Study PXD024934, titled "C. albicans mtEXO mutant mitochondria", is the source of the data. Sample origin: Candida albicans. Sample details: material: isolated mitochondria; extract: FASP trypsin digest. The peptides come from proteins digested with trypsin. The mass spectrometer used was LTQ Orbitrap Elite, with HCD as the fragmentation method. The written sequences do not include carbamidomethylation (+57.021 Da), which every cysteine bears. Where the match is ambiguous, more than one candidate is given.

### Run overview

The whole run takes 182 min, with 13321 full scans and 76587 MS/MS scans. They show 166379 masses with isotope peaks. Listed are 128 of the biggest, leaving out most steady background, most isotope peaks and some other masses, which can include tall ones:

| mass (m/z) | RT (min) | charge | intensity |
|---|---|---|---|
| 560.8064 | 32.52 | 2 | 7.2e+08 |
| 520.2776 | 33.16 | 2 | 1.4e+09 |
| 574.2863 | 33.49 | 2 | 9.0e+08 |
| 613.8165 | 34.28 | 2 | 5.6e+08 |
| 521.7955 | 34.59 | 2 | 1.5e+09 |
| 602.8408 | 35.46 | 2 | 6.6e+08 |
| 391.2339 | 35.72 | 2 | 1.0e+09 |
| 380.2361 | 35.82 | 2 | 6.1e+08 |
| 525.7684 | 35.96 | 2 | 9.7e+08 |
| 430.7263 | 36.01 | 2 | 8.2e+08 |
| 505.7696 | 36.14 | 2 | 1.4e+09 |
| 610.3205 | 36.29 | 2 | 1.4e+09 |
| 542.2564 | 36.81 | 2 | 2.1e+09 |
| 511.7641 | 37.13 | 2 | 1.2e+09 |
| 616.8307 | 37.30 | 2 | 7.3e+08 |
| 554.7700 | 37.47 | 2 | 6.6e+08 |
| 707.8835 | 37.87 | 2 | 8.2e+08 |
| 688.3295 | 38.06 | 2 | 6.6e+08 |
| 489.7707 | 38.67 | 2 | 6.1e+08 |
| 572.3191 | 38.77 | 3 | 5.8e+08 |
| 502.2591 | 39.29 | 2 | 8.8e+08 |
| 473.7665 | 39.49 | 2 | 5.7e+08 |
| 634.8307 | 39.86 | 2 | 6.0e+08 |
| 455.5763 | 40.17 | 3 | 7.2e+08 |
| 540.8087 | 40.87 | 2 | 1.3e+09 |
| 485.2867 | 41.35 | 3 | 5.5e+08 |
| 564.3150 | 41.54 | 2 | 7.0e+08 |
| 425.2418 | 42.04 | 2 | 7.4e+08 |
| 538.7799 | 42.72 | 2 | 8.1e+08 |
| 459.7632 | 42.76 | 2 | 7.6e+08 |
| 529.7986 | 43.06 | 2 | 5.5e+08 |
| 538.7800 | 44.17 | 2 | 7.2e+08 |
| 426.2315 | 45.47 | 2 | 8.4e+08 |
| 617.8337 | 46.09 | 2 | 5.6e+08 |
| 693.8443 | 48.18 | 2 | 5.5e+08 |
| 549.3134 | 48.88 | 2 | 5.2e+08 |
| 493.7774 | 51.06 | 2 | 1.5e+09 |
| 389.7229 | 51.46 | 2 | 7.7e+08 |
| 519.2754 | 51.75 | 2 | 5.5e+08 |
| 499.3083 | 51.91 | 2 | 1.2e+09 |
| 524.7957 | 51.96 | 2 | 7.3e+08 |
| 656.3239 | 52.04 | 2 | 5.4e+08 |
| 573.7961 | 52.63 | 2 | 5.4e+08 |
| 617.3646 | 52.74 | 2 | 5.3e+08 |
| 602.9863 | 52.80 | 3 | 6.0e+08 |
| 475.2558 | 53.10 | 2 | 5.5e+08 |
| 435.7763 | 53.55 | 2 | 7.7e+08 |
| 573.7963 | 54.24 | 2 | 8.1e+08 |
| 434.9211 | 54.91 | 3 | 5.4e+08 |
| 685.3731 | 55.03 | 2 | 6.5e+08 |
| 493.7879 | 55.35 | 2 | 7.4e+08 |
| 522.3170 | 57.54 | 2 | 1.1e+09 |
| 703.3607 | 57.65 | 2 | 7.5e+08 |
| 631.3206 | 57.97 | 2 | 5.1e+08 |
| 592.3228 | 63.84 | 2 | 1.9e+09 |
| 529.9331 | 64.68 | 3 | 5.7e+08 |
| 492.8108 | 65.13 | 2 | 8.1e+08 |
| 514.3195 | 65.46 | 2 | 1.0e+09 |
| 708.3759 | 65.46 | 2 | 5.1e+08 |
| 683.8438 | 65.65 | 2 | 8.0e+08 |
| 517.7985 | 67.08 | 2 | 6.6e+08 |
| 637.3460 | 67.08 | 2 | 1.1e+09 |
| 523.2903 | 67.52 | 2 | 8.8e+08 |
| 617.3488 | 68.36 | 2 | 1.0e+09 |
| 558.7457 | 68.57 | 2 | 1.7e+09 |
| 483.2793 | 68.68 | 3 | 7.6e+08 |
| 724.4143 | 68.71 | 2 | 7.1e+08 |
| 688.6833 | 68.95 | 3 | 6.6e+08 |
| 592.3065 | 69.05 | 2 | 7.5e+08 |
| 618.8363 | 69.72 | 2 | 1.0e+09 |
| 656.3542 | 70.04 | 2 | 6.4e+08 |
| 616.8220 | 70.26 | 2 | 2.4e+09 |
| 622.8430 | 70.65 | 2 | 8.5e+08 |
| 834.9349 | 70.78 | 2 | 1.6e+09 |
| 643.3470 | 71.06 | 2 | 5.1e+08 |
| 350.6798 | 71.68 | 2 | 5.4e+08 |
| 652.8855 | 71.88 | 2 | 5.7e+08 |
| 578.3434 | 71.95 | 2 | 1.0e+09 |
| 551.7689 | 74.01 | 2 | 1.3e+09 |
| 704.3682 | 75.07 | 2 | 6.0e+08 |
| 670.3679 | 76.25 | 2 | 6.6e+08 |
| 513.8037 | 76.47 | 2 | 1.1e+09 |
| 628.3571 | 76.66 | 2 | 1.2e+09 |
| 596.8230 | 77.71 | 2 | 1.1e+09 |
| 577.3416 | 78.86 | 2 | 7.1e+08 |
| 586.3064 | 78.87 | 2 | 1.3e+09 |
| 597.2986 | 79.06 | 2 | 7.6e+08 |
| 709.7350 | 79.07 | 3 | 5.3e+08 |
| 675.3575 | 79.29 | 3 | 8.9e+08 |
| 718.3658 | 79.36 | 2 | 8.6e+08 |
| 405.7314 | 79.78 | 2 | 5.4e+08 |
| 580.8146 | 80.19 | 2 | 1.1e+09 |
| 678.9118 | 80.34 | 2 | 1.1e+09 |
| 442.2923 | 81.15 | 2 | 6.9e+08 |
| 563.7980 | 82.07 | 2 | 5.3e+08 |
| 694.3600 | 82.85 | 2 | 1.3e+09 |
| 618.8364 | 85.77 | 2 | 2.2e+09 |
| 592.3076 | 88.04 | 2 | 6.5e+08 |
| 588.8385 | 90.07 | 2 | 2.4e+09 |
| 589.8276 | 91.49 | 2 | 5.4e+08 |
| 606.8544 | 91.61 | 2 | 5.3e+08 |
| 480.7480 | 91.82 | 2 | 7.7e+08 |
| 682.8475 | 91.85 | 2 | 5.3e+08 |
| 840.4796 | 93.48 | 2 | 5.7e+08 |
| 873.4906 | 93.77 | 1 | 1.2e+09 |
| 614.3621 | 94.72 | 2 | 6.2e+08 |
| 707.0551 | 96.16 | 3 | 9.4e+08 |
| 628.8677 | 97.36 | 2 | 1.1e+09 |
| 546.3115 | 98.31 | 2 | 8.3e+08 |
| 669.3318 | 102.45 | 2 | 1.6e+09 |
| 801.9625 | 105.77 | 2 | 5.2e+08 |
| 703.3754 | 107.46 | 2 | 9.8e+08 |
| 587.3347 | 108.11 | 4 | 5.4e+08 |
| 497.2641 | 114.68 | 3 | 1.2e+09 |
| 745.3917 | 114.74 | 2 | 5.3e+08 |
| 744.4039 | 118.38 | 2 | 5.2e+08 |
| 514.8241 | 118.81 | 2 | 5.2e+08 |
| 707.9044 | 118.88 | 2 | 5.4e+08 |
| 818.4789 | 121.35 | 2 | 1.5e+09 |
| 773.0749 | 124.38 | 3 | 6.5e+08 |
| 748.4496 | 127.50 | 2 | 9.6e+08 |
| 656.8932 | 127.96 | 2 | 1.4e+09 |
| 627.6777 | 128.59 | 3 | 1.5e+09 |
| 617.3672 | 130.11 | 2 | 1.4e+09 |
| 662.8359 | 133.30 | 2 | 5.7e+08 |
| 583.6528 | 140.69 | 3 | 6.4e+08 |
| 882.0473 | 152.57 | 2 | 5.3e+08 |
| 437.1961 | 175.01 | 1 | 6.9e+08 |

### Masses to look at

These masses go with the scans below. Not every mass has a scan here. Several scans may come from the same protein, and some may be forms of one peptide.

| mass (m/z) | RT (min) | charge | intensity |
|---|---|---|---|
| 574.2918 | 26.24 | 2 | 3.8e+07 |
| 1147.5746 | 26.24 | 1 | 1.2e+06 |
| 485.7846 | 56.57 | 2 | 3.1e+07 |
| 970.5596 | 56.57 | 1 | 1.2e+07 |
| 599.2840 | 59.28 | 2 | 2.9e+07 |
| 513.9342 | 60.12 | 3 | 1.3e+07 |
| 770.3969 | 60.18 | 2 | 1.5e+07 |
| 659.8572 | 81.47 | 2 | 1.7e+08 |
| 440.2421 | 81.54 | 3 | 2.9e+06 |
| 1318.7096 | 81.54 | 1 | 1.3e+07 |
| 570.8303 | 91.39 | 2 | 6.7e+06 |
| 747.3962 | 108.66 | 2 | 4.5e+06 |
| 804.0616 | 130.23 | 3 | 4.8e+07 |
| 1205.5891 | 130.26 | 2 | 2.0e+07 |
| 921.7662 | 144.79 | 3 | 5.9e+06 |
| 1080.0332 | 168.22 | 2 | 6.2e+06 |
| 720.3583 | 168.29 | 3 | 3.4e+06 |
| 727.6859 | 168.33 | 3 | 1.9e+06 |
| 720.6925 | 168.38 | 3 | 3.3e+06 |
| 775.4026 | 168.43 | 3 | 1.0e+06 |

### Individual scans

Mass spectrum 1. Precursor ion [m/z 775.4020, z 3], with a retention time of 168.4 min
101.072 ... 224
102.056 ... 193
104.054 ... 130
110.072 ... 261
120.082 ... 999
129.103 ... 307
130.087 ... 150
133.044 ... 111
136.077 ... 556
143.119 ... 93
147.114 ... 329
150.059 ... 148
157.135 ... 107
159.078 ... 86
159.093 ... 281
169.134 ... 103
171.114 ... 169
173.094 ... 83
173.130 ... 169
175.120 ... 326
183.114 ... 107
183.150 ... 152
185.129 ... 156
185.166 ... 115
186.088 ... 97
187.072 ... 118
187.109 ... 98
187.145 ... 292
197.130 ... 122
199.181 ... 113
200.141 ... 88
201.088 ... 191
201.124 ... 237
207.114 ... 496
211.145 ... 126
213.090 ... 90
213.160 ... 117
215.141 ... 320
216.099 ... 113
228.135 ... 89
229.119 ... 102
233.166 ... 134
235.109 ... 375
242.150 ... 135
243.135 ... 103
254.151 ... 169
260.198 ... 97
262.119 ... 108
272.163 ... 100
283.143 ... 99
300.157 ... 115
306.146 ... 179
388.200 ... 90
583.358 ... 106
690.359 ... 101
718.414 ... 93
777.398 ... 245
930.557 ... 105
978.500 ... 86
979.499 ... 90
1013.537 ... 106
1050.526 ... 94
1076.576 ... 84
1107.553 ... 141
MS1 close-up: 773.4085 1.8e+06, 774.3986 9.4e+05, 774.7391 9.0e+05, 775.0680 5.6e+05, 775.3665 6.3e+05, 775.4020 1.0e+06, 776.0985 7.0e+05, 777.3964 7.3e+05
Marked peaks: no ion series assigned
Candidate peptides: no peptide assigned

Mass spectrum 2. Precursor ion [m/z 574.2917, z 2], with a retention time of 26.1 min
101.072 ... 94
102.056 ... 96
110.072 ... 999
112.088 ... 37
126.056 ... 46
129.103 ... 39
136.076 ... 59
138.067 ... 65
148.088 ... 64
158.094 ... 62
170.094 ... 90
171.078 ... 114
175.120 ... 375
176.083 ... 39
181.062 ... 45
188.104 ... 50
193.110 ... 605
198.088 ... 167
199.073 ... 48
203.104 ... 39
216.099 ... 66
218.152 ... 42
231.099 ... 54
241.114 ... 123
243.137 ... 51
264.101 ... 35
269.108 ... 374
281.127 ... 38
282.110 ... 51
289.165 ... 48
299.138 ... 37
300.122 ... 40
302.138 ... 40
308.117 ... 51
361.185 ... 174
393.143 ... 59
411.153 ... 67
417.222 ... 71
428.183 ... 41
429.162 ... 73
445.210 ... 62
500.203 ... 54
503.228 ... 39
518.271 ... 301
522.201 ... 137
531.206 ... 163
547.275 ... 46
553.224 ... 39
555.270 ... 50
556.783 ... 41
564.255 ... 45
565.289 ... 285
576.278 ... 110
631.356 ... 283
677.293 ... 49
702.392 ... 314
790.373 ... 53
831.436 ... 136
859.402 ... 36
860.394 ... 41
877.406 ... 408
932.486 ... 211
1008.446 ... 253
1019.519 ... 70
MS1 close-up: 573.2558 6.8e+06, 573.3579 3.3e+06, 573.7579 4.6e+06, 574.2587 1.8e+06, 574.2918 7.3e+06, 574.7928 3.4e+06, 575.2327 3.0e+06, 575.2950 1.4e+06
Marked peaks:
- a1, 101.072
- imm. E, 102.056
- imm. R-NH3, 112.088
- y1-NH3, 158.094
- y1, 175.120
- a2, 188.104
- b2-H2O, 198.088
- b2-NH3, 199.073
- b2, 216.099
- y2, 289.165
- b3-H2O, 299.138
- b3-NH3, 300.122
- internal TEA, 302.138
- y3, 417.222
- b4-H2O, 428.183
- b4-NH3, 429.162
- b5-NH3, 500.203
- y4, 518.271
- parent-H2O++, 565.289
- y5, 631.356
- y6, 702.392
- y7, 831.436
- y8, 932.486
- y9, 1019.519
Candidate peptides: {"QSTEALTQNR": 0.99}
Protein: NADH dehydrogenase [ubiquinone] 1 alpha subcomplex subunit MCI4 (MCI4, Q5A995)
Probably mixed in: HMSLNSDADR/2 at m/z 573.26, with b2 269.108, y3 361.185, y6 677.293, y7 790.373, y8 877.406, y9 1008.446

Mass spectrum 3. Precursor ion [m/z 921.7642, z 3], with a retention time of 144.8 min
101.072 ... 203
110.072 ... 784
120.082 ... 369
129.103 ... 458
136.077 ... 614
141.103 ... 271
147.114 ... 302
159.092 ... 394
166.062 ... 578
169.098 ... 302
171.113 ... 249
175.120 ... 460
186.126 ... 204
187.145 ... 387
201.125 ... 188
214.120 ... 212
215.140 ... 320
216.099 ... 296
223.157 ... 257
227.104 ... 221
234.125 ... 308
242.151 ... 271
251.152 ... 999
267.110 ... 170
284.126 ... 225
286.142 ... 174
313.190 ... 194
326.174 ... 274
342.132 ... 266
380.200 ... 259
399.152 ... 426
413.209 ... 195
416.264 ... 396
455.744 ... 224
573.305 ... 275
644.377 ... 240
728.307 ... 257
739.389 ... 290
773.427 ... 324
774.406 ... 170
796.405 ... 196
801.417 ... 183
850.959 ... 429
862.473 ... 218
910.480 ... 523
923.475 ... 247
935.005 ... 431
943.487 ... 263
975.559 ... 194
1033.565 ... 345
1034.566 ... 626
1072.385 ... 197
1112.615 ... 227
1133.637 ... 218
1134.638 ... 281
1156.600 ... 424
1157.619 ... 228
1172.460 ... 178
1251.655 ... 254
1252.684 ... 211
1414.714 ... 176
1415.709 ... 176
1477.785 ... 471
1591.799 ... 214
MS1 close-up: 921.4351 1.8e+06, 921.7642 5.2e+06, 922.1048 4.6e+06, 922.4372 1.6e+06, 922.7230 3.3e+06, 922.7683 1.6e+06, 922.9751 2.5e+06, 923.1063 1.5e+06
Marked peaks:
- imm. Q, 101.072
- imm. H, 110.072
- y1, 175.120
- a2, 223.157
- b2, 251.152
- internal DAV, 286.142
- internal PED, 342.132
- b3, 380.200
- y3, 416.264
- y7++, 455.744
- y5, 644.377
- y12++, 739.389
- y6, 773.427
- y13++, 796.405
- y7, 910.480
- y12, 1477.785
- y13, 1591.799
Candidate peptides: {"IHEDEMMDAVNPEDLLHEIDLQR as its M+1 isotope": 0.55, "IHEDEMMDAVN(+0.98)PEDLLHEIDLQR": 0.35}
Either deamidation, or the instrument picked a heavier isotope.
Protein: Polarized growth protein RAX2 (RAX2, A0A1D8PFE5)

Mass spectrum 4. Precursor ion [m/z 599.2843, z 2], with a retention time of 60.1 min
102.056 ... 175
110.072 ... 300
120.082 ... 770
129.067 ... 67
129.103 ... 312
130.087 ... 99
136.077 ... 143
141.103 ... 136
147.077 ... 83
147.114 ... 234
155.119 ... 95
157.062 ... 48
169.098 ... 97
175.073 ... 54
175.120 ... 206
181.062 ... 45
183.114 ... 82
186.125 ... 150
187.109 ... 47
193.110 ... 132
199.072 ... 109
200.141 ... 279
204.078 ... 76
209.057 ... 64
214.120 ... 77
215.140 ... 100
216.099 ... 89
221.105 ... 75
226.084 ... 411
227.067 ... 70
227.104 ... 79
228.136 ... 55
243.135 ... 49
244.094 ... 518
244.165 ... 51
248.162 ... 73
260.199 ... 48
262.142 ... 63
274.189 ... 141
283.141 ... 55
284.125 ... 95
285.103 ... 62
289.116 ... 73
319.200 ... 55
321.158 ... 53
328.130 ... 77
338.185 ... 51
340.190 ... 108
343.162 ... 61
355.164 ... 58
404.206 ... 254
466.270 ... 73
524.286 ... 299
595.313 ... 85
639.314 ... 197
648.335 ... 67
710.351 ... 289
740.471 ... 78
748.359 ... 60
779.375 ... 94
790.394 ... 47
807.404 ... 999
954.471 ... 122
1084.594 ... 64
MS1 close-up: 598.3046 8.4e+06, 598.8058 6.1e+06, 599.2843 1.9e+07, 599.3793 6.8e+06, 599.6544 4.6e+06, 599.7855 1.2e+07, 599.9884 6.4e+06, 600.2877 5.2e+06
Marked peaks:
- a1, 102.056
- imm. F, 120.082
- imm. Y, 136.077
- internal PA-CO, 141.103
- internal PA, 169.098
- y1, 175.120
- internal SV, 187.109
- a2, 216.099
- b2-H2O, 226.084
- b2-NH3, 227.067
- b2, 244.094
- internal PAD, 284.125
- y2-NH3, 321.158
- y2, 338.185
- y7++, 404.206
- y4, 524.286
- y5, 639.314
- y6, 710.351
- y7, 807.404
- y8, 954.471
Candidate peptides: {"ENFPADSVYR": 0.99}
Protein: NADH dehydrogenase [ubiquinone] 1 alpha subcomplex subunit MCI4 (MCI4, Q5A995)
Probably mixed in: SSNVNVEFATK/2 at m/z 598.30, with y1 147.114, b2 175.073, y2 248.162, b3 289.116, y3 319.200, y4 466.270, y5 595.313

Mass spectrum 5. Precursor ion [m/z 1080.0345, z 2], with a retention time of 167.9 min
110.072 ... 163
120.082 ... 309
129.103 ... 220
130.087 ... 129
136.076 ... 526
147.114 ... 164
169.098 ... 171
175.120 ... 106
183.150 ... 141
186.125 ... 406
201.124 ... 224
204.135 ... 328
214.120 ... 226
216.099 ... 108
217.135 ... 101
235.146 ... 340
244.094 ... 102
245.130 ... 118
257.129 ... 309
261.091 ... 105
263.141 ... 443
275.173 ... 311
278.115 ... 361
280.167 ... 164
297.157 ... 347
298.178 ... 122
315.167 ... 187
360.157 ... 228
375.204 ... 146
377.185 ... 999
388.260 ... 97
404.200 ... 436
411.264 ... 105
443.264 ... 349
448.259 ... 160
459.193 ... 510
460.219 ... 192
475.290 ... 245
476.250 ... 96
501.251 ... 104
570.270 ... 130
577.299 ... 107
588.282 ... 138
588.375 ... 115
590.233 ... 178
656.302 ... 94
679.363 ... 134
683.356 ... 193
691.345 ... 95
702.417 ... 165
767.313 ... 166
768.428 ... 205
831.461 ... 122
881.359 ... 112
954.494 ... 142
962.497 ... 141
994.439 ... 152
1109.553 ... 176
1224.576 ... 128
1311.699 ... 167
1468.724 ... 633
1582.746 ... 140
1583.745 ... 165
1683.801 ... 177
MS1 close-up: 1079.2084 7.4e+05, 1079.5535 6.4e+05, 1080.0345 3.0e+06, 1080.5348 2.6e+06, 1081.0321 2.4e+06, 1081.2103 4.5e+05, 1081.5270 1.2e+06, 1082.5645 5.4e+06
Marked peaks:
- imm. F, 120.082
- y1-H2O, 129.103
- y1-NH3, 130.087
- imm. Y, 136.076
- y1, 147.114
- y2-H2O, 186.125
- internal VT, 201.124
- y2, 204.135
- internal NV, 214.120
- internal TN, 216.099
- a2, 235.146
- internal EN, 244.094
- b2-H2O, 245.130
- internal ME, 261.091
- b2, 263.141
- y3, 275.173
- internal YN, 278.115
- internal NVT-H2O, 297.157
- internal NVT, 315.167
- b3-NH3, 360.157
- b3, 377.185
- y4, 388.260
- a4, 448.259
- internal TNPF, 460.219
- y5, 475.290
- b4, 476.250
- b5, 577.299
- y6, 588.375
- b6, 691.345
- y7, 702.417
- internal PFDFME, 767.313
- y8, 831.461
- y9, 962.497
- y10, 1109.553
- y13, 1468.724
- y14, 1582.746
- y14 isotope, 1583.745
- y15, 1683.801
Candidate peptides: {"VYNVTNPFDFMENISLAGK": 0.99}
Protein: Ribonucleotide-diphosphate reductase subunit (RNR21, Q5A0L0)

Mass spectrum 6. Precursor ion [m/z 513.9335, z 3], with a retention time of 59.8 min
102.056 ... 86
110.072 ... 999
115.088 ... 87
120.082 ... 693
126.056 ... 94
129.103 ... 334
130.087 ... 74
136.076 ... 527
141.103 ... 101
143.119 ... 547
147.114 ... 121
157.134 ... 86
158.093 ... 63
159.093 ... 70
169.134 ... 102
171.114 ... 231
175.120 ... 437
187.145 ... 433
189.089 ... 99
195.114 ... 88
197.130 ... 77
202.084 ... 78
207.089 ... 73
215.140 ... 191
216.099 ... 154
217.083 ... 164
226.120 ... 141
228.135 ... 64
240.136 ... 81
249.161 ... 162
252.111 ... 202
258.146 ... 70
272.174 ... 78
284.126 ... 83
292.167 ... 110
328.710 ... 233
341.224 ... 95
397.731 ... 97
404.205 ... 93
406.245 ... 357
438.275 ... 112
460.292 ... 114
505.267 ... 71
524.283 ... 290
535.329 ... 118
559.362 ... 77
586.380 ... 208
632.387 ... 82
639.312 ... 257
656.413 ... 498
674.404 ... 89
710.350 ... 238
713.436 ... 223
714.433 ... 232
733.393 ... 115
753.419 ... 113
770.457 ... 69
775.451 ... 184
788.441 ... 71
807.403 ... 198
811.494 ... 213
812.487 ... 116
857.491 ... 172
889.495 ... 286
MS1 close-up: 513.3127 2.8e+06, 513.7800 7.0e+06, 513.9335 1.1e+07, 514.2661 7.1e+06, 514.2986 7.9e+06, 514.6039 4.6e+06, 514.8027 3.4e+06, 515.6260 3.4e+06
Against scan 4, this peptide measures about 342.22 Da heavier. The peaks in common include that scan's y1, y4, y5, y6, y7 and y7++.
Marked peaks:
- imm. E, 102.056
- imm. F, 120.082
- imm. Y, 136.076
- y1-NH3, 158.093
- y1, 175.120
- a2, 187.145
- b2-H2O, 197.130
- b2, 215.140
- internal PAD, 284.126
- y7++, 404.205
- y4, 524.283
- y5, 639.312
- y6, 710.350
- b6, 733.393
- y7, 807.403
Candidate peptides: {"TLKENFPADSVYR": 0.99}
Protein: NADH dehydrogenase [ubiquinone] 1 alpha subcomplex subunit MCI4 (MCI4, Q5A995)
Probably mixed in: GISNPVATIR/2 at m/z 514.30, with b2 171.114, b3 258.146, y4 460.292, y5 559.362, y6 656.413, y7 770.457, y8 857.491

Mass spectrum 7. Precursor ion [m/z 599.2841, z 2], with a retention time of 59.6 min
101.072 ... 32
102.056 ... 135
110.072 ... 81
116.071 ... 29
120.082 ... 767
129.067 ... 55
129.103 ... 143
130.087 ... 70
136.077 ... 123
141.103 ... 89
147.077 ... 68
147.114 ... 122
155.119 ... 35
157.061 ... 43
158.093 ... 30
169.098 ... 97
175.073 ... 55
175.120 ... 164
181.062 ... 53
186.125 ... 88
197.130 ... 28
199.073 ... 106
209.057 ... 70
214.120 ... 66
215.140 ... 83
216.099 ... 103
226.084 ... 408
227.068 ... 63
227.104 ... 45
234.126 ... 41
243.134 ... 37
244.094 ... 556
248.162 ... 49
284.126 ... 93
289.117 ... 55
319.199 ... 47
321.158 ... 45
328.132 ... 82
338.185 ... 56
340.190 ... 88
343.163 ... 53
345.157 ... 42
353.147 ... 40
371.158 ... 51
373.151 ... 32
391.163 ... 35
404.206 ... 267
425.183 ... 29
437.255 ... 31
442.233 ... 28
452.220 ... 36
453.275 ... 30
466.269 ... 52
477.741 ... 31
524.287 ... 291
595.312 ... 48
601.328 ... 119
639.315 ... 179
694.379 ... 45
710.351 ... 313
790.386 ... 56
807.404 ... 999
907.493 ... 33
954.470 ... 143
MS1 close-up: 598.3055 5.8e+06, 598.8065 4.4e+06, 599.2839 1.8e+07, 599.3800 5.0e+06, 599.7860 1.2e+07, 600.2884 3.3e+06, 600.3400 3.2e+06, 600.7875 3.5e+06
Same precursor as scan 4. The peaks in common include scan 4's y1, y2, y4, y5, y6, y7, y7++ and y8.
Marked peaks:
- a1, 102.056
- imm. F, 120.082
- imm. Y, 136.077
- internal PA-CO, 141.103
- y1-NH3, 158.093
- internal PA, 169.098
- y1, 175.120
- a2, 216.099
- b2-H2O, 226.084
- b2-NH3, 227.068
- b2, 244.094
- internal PAD, 284.126
- y2-NH3, 321.158
- y2, 338.185
- internal PADS, 371.158
- b3-H2O, 373.151
- b3, 391.163
- y7++, 404.206
- y3, 437.255
- y8++, 477.741
- y4, 524.287
- y5, 639.315
- y6, 710.351
- y7, 807.404
- y8, 954.470
Candidate peptides: {"ENFPADSVYR": 0.99}
Protein: NADH dehydrogenase [ubiquinone] 1 alpha subcomplex subunit MCI4 (MCI4, Q5A995)

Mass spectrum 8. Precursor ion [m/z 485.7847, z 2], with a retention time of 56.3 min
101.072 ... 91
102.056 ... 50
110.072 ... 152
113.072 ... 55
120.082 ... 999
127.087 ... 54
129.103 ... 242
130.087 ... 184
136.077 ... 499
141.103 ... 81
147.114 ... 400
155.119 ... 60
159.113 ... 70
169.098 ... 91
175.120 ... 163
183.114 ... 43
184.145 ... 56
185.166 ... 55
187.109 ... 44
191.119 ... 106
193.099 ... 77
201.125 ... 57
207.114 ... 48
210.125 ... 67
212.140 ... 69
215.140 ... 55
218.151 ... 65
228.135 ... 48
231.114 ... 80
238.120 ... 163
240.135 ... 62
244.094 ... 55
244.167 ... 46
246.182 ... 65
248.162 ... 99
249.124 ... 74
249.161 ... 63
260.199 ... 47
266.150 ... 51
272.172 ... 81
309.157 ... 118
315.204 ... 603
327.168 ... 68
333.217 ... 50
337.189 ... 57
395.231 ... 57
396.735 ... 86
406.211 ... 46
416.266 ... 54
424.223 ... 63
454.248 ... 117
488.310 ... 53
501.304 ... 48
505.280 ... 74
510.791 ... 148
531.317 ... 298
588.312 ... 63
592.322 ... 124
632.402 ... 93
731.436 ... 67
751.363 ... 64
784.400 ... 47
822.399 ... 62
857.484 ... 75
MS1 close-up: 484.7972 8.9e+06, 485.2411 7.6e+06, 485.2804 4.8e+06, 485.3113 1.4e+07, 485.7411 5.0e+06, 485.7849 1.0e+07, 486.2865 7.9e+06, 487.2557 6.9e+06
Marked peaks:
- imm. Q, 101.072
- y1-H2O, 129.103
- y1-NH3, 130.087
- y1, 147.114
- a2, 201.125
- y2, 244.167
- y5, 501.304
- y8, 857.484
Candidate peptides: {"IDQISLGPK": 0.90}
Protein: Polarized growth protein RAX2 (RAX2, A0A1D8PFE5)

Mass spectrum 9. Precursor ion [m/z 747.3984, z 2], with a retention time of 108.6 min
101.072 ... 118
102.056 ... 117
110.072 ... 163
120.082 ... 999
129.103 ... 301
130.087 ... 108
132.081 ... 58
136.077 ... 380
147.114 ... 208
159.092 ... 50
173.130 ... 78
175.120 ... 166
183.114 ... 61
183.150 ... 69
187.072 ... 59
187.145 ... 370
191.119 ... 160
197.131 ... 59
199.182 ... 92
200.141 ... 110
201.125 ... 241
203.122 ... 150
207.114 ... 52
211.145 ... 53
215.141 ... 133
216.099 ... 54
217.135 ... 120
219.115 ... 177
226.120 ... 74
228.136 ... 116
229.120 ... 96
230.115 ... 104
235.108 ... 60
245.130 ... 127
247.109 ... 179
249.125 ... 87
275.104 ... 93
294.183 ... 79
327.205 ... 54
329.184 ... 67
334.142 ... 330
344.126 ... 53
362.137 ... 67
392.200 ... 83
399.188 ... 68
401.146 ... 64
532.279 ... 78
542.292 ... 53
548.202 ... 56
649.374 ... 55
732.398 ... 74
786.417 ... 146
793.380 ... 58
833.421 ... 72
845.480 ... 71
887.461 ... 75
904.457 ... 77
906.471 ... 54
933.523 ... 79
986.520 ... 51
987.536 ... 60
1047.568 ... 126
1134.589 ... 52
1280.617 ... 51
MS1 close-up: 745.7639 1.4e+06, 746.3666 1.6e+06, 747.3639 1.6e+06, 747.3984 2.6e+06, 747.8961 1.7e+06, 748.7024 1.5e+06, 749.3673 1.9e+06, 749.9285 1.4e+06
Marked peaks:
- imm. Q, 101.072
- imm. F, 120.082
- y1-H2O, 129.103
- y1-NH3, 130.087
- y1, 147.114
- a2, 191.119
- b2, 219.115
- y2, 294.183
- b3, 334.142
- y5, 649.374
- y8, 933.523
- y9, 1047.568
Candidate peptides: {"FADINGQVNQLFK": 0.99}
Protein: Polarized growth protein RAX2 (RAX2, A0A1D8PFE5)

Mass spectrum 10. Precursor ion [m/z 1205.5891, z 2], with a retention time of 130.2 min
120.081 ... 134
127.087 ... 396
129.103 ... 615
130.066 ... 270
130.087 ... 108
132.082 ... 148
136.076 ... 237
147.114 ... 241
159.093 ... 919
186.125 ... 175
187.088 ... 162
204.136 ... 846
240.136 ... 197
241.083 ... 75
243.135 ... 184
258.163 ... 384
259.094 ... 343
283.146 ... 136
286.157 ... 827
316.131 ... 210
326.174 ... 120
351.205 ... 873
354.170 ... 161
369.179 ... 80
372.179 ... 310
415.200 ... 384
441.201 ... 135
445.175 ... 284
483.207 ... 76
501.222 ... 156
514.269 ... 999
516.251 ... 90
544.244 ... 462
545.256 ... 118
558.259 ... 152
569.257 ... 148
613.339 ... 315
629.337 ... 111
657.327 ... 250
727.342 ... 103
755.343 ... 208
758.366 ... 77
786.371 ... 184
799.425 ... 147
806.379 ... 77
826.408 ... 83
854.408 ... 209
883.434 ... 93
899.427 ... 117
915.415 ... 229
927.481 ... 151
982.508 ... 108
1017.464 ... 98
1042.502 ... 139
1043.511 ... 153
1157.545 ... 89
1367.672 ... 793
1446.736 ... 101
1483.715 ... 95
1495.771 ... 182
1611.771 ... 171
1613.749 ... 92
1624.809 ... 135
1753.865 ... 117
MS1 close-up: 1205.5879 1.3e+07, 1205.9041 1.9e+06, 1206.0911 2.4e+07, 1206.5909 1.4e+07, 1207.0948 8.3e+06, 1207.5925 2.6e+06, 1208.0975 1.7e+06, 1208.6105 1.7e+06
Marked peaks:
- imm. F, 120.081
- y1-H2O, 129.103
- y1-NH3, 130.087
- imm. Y, 136.076
- y1, 147.114
- imm. W, 159.093
- y2-H2O, 186.125
- y2, 204.136
- internal EE-H2O, 241.083
- internal EL, 243.135
- a2, 258.163
- internal EE, 259.094
- b2, 286.157
- internal WE, 316.131
- internal PLD, 326.174
- y3, 351.205
- internal EEL-H2O, 354.170
- internal EEL, 372.179
- b3, 415.200
- internal PLDD, 441.201
- internal WEE, 445.175
- internal EELE, 501.222
- y4, 514.269
- a4, 516.251
- b4, 544.244
- internal WEEL, 558.259
- internal PLDDQ, 569.257
- y5, 613.339
- a5, 629.337
- b5, 657.327
- internal PLDDQW, 755.343
- b6, 786.371
- y6, 799.425
- b13++, 806.379
- b14++, 899.427
- b7, 915.415
- y7, 927.481
- y8, 1042.502
- b8, 1043.511
- y11, 1367.672
- b12, 1483.715
- y12, 1495.771
- b13, 1611.771
- y13, 1624.809
- y14, 1753.865
Candidate peptides: {"VWEELEEKPLDDQWVYFGK": 0.99}
Protein: NADH dehydrogenase [ubiquinone] 1 alpha subcomplex subunit MCI4 (MCI4, Q5A995)

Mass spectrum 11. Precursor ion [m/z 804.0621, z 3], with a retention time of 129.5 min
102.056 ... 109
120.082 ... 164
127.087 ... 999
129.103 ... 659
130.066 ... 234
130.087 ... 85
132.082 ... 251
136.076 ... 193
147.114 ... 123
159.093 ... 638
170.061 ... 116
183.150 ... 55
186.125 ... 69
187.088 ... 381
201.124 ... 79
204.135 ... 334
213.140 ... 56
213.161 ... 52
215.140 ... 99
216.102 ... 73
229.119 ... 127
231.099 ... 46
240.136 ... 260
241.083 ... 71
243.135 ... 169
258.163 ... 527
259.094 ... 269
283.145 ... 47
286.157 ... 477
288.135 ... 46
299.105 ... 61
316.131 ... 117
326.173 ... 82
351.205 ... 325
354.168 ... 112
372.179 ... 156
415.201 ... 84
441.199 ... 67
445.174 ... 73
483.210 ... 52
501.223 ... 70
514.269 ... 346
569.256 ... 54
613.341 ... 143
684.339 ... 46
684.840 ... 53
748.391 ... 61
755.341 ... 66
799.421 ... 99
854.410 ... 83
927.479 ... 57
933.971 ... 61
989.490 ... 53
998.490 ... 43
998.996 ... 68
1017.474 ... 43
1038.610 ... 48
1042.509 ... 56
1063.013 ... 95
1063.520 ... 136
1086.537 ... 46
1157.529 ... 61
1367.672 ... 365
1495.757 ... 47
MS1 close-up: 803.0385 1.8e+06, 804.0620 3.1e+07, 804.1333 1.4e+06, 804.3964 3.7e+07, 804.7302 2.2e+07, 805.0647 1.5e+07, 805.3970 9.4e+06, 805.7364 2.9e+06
Same neutral mass as scan 10, in a different charge state. Recurring here: that scan's y3, y4, y5, y6, y7, y8, y11 and y12.
Marked peaks:
- imm. E, 102.056
- imm. F, 120.082
- y1-H2O, 129.103
- y1-NH3, 130.087
- imm. Y, 136.076
- y1, 147.114
- imm. W, 159.093
- y2-H2O, 186.125
- internal LD-CO, 201.124
- y2, 204.135
- internal EL-CO, 215.140
- internal LD, 229.119
- internal EE-CO, 231.099
- internal EE-H2O, 241.083
- internal EL, 243.135
- a2, 258.163
- internal EE, 259.094
- b2, 286.157
- internal WE-CO, 288.135
- internal WE, 316.131
- internal PLD, 326.173
- y3, 351.205
- internal EEL-H2O, 354.168
- internal EEL, 372.179
- b3, 415.201
- internal PLDD, 441.199
- internal WEE, 445.174
- internal EELE, 501.223
- y4, 514.269
- internal PLDDQ, 569.256
- y5, 613.341
- y11++, 684.339
- b11++, 684.840
- y12++, 748.391
- internal PLDDQW, 755.341
- y6, 799.421
- y7, 927.479
- y15++, 933.971
- y16-H2O++, 989.490
- y16++, 998.490
- y16++ isotope, 998.996
- y8, 1042.509
- y17++, 1063.013
- y17++ isotope, 1063.520
- y9, 1157.529
- y11, 1367.672
- y12, 1495.757
Candidate peptides: {"VWEELEEKPLDDQWVYFGK": 0.99}
Protein: NADH dehydrogenase [ubiquinone] 1 alpha subcomplex subunit MCI4 (MCI4, Q5A995)

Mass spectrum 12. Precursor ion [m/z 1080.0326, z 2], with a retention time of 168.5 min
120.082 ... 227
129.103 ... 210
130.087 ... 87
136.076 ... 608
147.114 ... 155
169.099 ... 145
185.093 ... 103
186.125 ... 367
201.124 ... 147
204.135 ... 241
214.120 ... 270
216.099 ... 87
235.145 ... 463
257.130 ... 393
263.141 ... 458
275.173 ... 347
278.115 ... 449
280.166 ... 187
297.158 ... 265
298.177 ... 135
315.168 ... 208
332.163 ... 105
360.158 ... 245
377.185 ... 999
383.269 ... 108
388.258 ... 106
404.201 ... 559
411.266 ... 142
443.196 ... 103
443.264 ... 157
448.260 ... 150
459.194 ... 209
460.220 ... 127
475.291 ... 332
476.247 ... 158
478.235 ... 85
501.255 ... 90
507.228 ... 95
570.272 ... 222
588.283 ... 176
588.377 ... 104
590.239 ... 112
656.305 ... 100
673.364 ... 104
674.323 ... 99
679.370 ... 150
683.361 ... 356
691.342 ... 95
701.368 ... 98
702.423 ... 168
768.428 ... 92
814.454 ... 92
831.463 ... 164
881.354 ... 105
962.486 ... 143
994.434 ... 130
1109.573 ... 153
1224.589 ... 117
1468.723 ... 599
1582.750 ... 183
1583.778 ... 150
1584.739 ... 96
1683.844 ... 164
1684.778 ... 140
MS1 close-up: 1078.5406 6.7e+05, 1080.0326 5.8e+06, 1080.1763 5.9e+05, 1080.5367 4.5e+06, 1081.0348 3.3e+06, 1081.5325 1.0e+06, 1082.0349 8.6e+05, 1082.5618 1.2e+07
Same precursor as scan 5. Shared peaks include scan 5's y3, y4, y5, y6, y7, y8, y10 and y13.
Marked peaks:
- imm. F, 120.082
- y1-H2O, 129.103
- y1-NH3, 130.087
- imm. Y, 136.076
- y1, 147.114
- y2-H2O, 186.125
- internal VT, 201.124
- y2, 204.135
- internal NV, 214.120
- internal TN, 216.099
- a2, 235.145
- b2, 263.141
- y3, 275.173
- internal YN, 278.115
- internal NVT-H2O, 297.158
- internal NVT, 315.168
- b3-NH3, 360.158
- b3, 377.185
- y4, 388.258
- internal TNPF, 460.220
- y5, 475.291
- internal YNVT, 478.235
- internal PFDF, 507.228
- y6, 588.377
- b6-NH3, 674.323
- b6, 691.342
- y7, 702.423
- y8, 831.463
- y10, 1109.573
- y13, 1468.723
- b14, 1684.778
Candidate peptides: {"VYNVTNPFDFMENISLAGK": 0.99}
Protein: Ribonucleotide-diphosphate reductase subunit (RNR21, Q5A0L0)

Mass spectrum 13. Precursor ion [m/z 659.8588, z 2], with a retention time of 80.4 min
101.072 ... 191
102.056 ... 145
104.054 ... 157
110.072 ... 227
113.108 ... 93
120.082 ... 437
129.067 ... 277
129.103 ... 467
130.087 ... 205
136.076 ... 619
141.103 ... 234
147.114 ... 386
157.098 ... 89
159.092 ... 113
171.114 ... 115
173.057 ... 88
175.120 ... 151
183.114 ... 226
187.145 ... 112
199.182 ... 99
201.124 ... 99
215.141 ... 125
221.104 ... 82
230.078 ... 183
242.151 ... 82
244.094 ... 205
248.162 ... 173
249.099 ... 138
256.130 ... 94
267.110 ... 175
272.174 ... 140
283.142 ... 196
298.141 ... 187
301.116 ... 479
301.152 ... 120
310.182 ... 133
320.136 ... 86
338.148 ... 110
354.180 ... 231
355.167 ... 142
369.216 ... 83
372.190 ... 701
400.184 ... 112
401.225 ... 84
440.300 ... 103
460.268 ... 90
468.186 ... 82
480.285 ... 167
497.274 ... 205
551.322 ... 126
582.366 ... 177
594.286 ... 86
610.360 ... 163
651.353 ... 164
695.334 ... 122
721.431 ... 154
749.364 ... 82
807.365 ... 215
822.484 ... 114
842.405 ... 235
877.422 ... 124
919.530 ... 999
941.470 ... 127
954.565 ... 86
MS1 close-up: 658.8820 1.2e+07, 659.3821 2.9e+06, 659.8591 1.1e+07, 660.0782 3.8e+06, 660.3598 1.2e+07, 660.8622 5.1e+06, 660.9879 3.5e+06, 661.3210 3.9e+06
Marked peaks:
- a2, 101.072
- b2, 129.067
- y1-H2O, 129.103
- y1-NH3, 130.087
- imm. Y, 136.076
- y1, 147.114
- internal GDG, 230.078
- internal GLA, 242.151
- b3, 244.094
- internal PTG, 256.130
- b4, 301.116
- y2, 310.182
- internal PTGL, 369.216
- a5, 372.190
- b5, 400.184
- y9++, 460.268
- y4, 480.285
- internal PTGLAG, 497.274
- y5, 551.322
- y7, 721.431
- y8, 822.484
- y9, 919.530
Candidate peptides: {"AGDGVPTGLAGIYK": 0.99}
Protein: NADH dehydrogenase [ubiquinone] 1 alpha subcomplex subunit MCI4 (MCI4, Q5A995)

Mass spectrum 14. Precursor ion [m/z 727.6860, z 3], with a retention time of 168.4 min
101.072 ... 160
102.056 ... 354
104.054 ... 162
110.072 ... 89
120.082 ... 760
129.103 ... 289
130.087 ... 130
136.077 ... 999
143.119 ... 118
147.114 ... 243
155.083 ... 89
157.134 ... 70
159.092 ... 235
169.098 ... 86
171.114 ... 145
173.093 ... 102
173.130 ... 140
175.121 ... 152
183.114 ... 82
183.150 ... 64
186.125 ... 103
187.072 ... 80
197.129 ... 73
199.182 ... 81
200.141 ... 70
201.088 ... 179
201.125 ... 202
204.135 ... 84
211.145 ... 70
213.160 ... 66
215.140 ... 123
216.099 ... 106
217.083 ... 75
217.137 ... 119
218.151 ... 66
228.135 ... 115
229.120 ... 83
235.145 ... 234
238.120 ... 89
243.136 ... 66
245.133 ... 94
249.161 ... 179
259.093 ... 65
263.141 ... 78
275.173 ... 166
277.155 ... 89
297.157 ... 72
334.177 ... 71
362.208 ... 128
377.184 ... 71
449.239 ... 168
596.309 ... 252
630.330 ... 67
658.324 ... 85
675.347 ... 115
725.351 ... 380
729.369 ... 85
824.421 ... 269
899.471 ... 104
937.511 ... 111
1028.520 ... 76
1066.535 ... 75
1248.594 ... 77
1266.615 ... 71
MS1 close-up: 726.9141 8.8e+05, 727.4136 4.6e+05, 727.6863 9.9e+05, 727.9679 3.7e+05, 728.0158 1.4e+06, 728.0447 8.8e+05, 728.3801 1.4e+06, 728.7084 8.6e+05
Marked peaks:
- imm. E, 102.056
- imm. M, 104.054
- imm. F, 120.082
- y1-H2O, 129.103
- y1-NH3, 130.087
- imm. Y, 136.077
- y1, 147.114
- y2-H2O, 186.125
- y2, 204.135
- a2, 235.145
- b2-H2O, 245.133
- b2, 263.141
- y3, 275.173
- b3, 377.184
Candidate peptides: {"VYNVTNPFDFMENISLAGK, carrying a sodium ion in place of a proton (+21.982 Da) at an undetermined site": 0.40}
Protein: Ribonucleotide-diphosphate reductase subunit (RNR21, Q5A0L0), if the peptide is right

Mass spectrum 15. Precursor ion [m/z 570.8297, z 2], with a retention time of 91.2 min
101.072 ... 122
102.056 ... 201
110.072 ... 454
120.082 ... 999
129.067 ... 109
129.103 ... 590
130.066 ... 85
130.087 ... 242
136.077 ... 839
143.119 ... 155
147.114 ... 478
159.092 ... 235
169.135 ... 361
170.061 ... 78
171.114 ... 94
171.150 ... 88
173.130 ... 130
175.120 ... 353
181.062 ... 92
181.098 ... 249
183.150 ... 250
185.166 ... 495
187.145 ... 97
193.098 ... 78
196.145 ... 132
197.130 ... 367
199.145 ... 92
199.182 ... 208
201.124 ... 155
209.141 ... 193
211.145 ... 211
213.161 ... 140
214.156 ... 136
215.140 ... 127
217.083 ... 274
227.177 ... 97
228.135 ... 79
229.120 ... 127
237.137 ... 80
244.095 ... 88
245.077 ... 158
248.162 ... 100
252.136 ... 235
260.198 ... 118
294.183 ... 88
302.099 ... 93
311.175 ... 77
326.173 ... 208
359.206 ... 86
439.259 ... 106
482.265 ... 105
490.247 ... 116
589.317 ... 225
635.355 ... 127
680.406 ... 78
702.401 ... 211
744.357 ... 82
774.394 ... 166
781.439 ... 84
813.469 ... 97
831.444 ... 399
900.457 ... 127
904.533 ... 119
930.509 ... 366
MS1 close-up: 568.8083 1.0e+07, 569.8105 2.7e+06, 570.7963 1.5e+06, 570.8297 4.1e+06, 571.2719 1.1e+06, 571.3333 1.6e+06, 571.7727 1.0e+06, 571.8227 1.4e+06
Marked peaks:
- imm. E, 102.056
- y1, 175.120
- a2, 183.150
- b2, 211.145
- y3, 359.206
- b4, 439.259
- y4, 490.247
- y5, 589.317
- y6, 702.401
- y7, 831.444
- y8, 930.509
Candidate peptides: {"LPVEIVMPSR": 0.99}
Protein: Alpha-1,2-mannosyltransferase MNN23 (MNN23, Q5AP90)

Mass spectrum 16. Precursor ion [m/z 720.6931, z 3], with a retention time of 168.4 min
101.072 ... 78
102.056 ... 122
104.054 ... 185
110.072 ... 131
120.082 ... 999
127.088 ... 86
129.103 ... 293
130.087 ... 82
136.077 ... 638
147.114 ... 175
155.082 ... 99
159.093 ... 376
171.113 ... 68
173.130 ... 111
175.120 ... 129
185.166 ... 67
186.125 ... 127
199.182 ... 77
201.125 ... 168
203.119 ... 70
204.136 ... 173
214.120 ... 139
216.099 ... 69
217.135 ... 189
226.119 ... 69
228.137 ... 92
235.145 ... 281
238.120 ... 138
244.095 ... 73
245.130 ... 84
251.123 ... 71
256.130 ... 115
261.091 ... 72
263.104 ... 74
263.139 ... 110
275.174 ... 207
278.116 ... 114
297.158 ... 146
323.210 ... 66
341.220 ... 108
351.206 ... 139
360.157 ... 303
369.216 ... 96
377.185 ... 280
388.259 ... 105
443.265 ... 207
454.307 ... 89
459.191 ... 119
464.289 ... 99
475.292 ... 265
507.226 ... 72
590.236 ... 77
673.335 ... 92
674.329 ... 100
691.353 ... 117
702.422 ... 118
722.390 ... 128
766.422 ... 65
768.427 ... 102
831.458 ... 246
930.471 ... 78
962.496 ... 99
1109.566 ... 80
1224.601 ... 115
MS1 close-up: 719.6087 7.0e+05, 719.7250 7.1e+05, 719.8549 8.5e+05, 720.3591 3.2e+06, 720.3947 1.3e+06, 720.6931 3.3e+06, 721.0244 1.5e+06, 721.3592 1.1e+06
Marked peaks:
- imm. E, 102.056
- imm. M, 104.054
- imm. F, 120.082
- y1-H2O, 129.103
- y1-NH3, 130.087
- imm. Y, 136.077
- y1, 147.114
- internal VT-CO, 173.130
- y2-H2O, 186.125
- internal VT, 201.125
- y2, 204.136
- internal NV, 214.120
- internal TN, 216.099
- internal NI, 228.137
- a2, 235.145
- internal EN, 244.095
- b2-H2O, 245.130
- internal ME, 261.091
- internal FD, 263.104
- b2, 263.139
- y3, 275.174
- internal YN, 278.116
- b3-NH3, 360.157
- b3, 377.185
- y4, 388.259
- y5, 475.292
- internal PFDF, 507.226
- b6-H2O, 673.335
- b6-NH3, 674.329
- b6, 691.353
- y7, 702.422
- y8, 831.458
- y9, 962.496
- y10, 1109.566
- y11, 1224.601
Candidate peptides: {"VYNVTNPFDFMENISLAGK as its M+1 isotope": 0.99}
Protein: Ribonucleotide-diphosphate reductase subunit (RNR21, Q5A0L0)

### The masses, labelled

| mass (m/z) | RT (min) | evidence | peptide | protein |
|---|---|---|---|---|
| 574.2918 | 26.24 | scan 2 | QSTEALTQNR | MCI4 |
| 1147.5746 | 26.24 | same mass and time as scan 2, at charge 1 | QSTEALTQNR | MCI4 |
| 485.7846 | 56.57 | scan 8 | IDQISLGPK | RAX2 |
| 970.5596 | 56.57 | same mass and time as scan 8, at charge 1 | IDQISLGPK | RAX2 |
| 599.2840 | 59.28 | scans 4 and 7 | ENFPADSVYR | MCI4 |
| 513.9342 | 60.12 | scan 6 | TLKENFPADSVYR | MCI4 |
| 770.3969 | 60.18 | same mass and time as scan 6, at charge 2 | TLKENFPADSVYR | MCI4 |
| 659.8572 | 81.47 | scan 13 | AGDGVPTGLAGIYK | MCI4 |
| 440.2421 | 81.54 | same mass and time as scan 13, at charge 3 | AGDGVPTGLAGIYK | MCI4 |
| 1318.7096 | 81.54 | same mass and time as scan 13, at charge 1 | AGDGVPTGLAGIYK | MCI4 |
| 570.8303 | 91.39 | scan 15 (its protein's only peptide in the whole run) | LPVEIVMPSR | MNN23 (rests on one peptide) |
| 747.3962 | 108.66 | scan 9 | FADINGQVNQLFK | RAX2 |
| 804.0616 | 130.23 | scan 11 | VWEELEEKPLDDQWVYFGK | MCI4 |
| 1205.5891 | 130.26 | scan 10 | VWEELEEKPLDDQWVYFGK | MCI4 |
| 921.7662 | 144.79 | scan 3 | IHEDEMMDAVNPEDLLHEIDLQR as its M+1 isotope (uncertain) | RAX2 |
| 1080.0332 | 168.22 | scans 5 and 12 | VYNVTNPFDFMENISLAGK | RNR21 |
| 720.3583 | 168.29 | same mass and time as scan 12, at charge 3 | VYNVTNPFDFMENISLAGK | RNR21 |
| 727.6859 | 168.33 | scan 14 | VYNVTNPFDFMENISLAGK and a sodium ion in place of a proton (+21.982 Da), position not fixed by the fragments (only a guess) | RNR21, if the peptide is right |
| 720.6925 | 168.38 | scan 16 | VYNVTNPFDFMENISLAGK as its M+1 isotope | RNR21 |
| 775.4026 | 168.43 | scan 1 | unknown | - |

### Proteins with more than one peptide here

- Scans 2, 4, 6, 7, 10, 11 and 13: 5 peptides of NADH dehydrogenase [ubiquinone] 1 alpha subcomplex subunit MCI4 (MCI4, Q5A995). These scans cover residues 22-35, 53-75 and 119-137 of its 139 residues.
- Scans 3, 8 and 9: 3 peptides of Polarized growth protein RAX2 (RAX2, A0A1D8PFE5). These scans cover residues 110-122, 718-726 and 1369-1391 of its 1393 residues.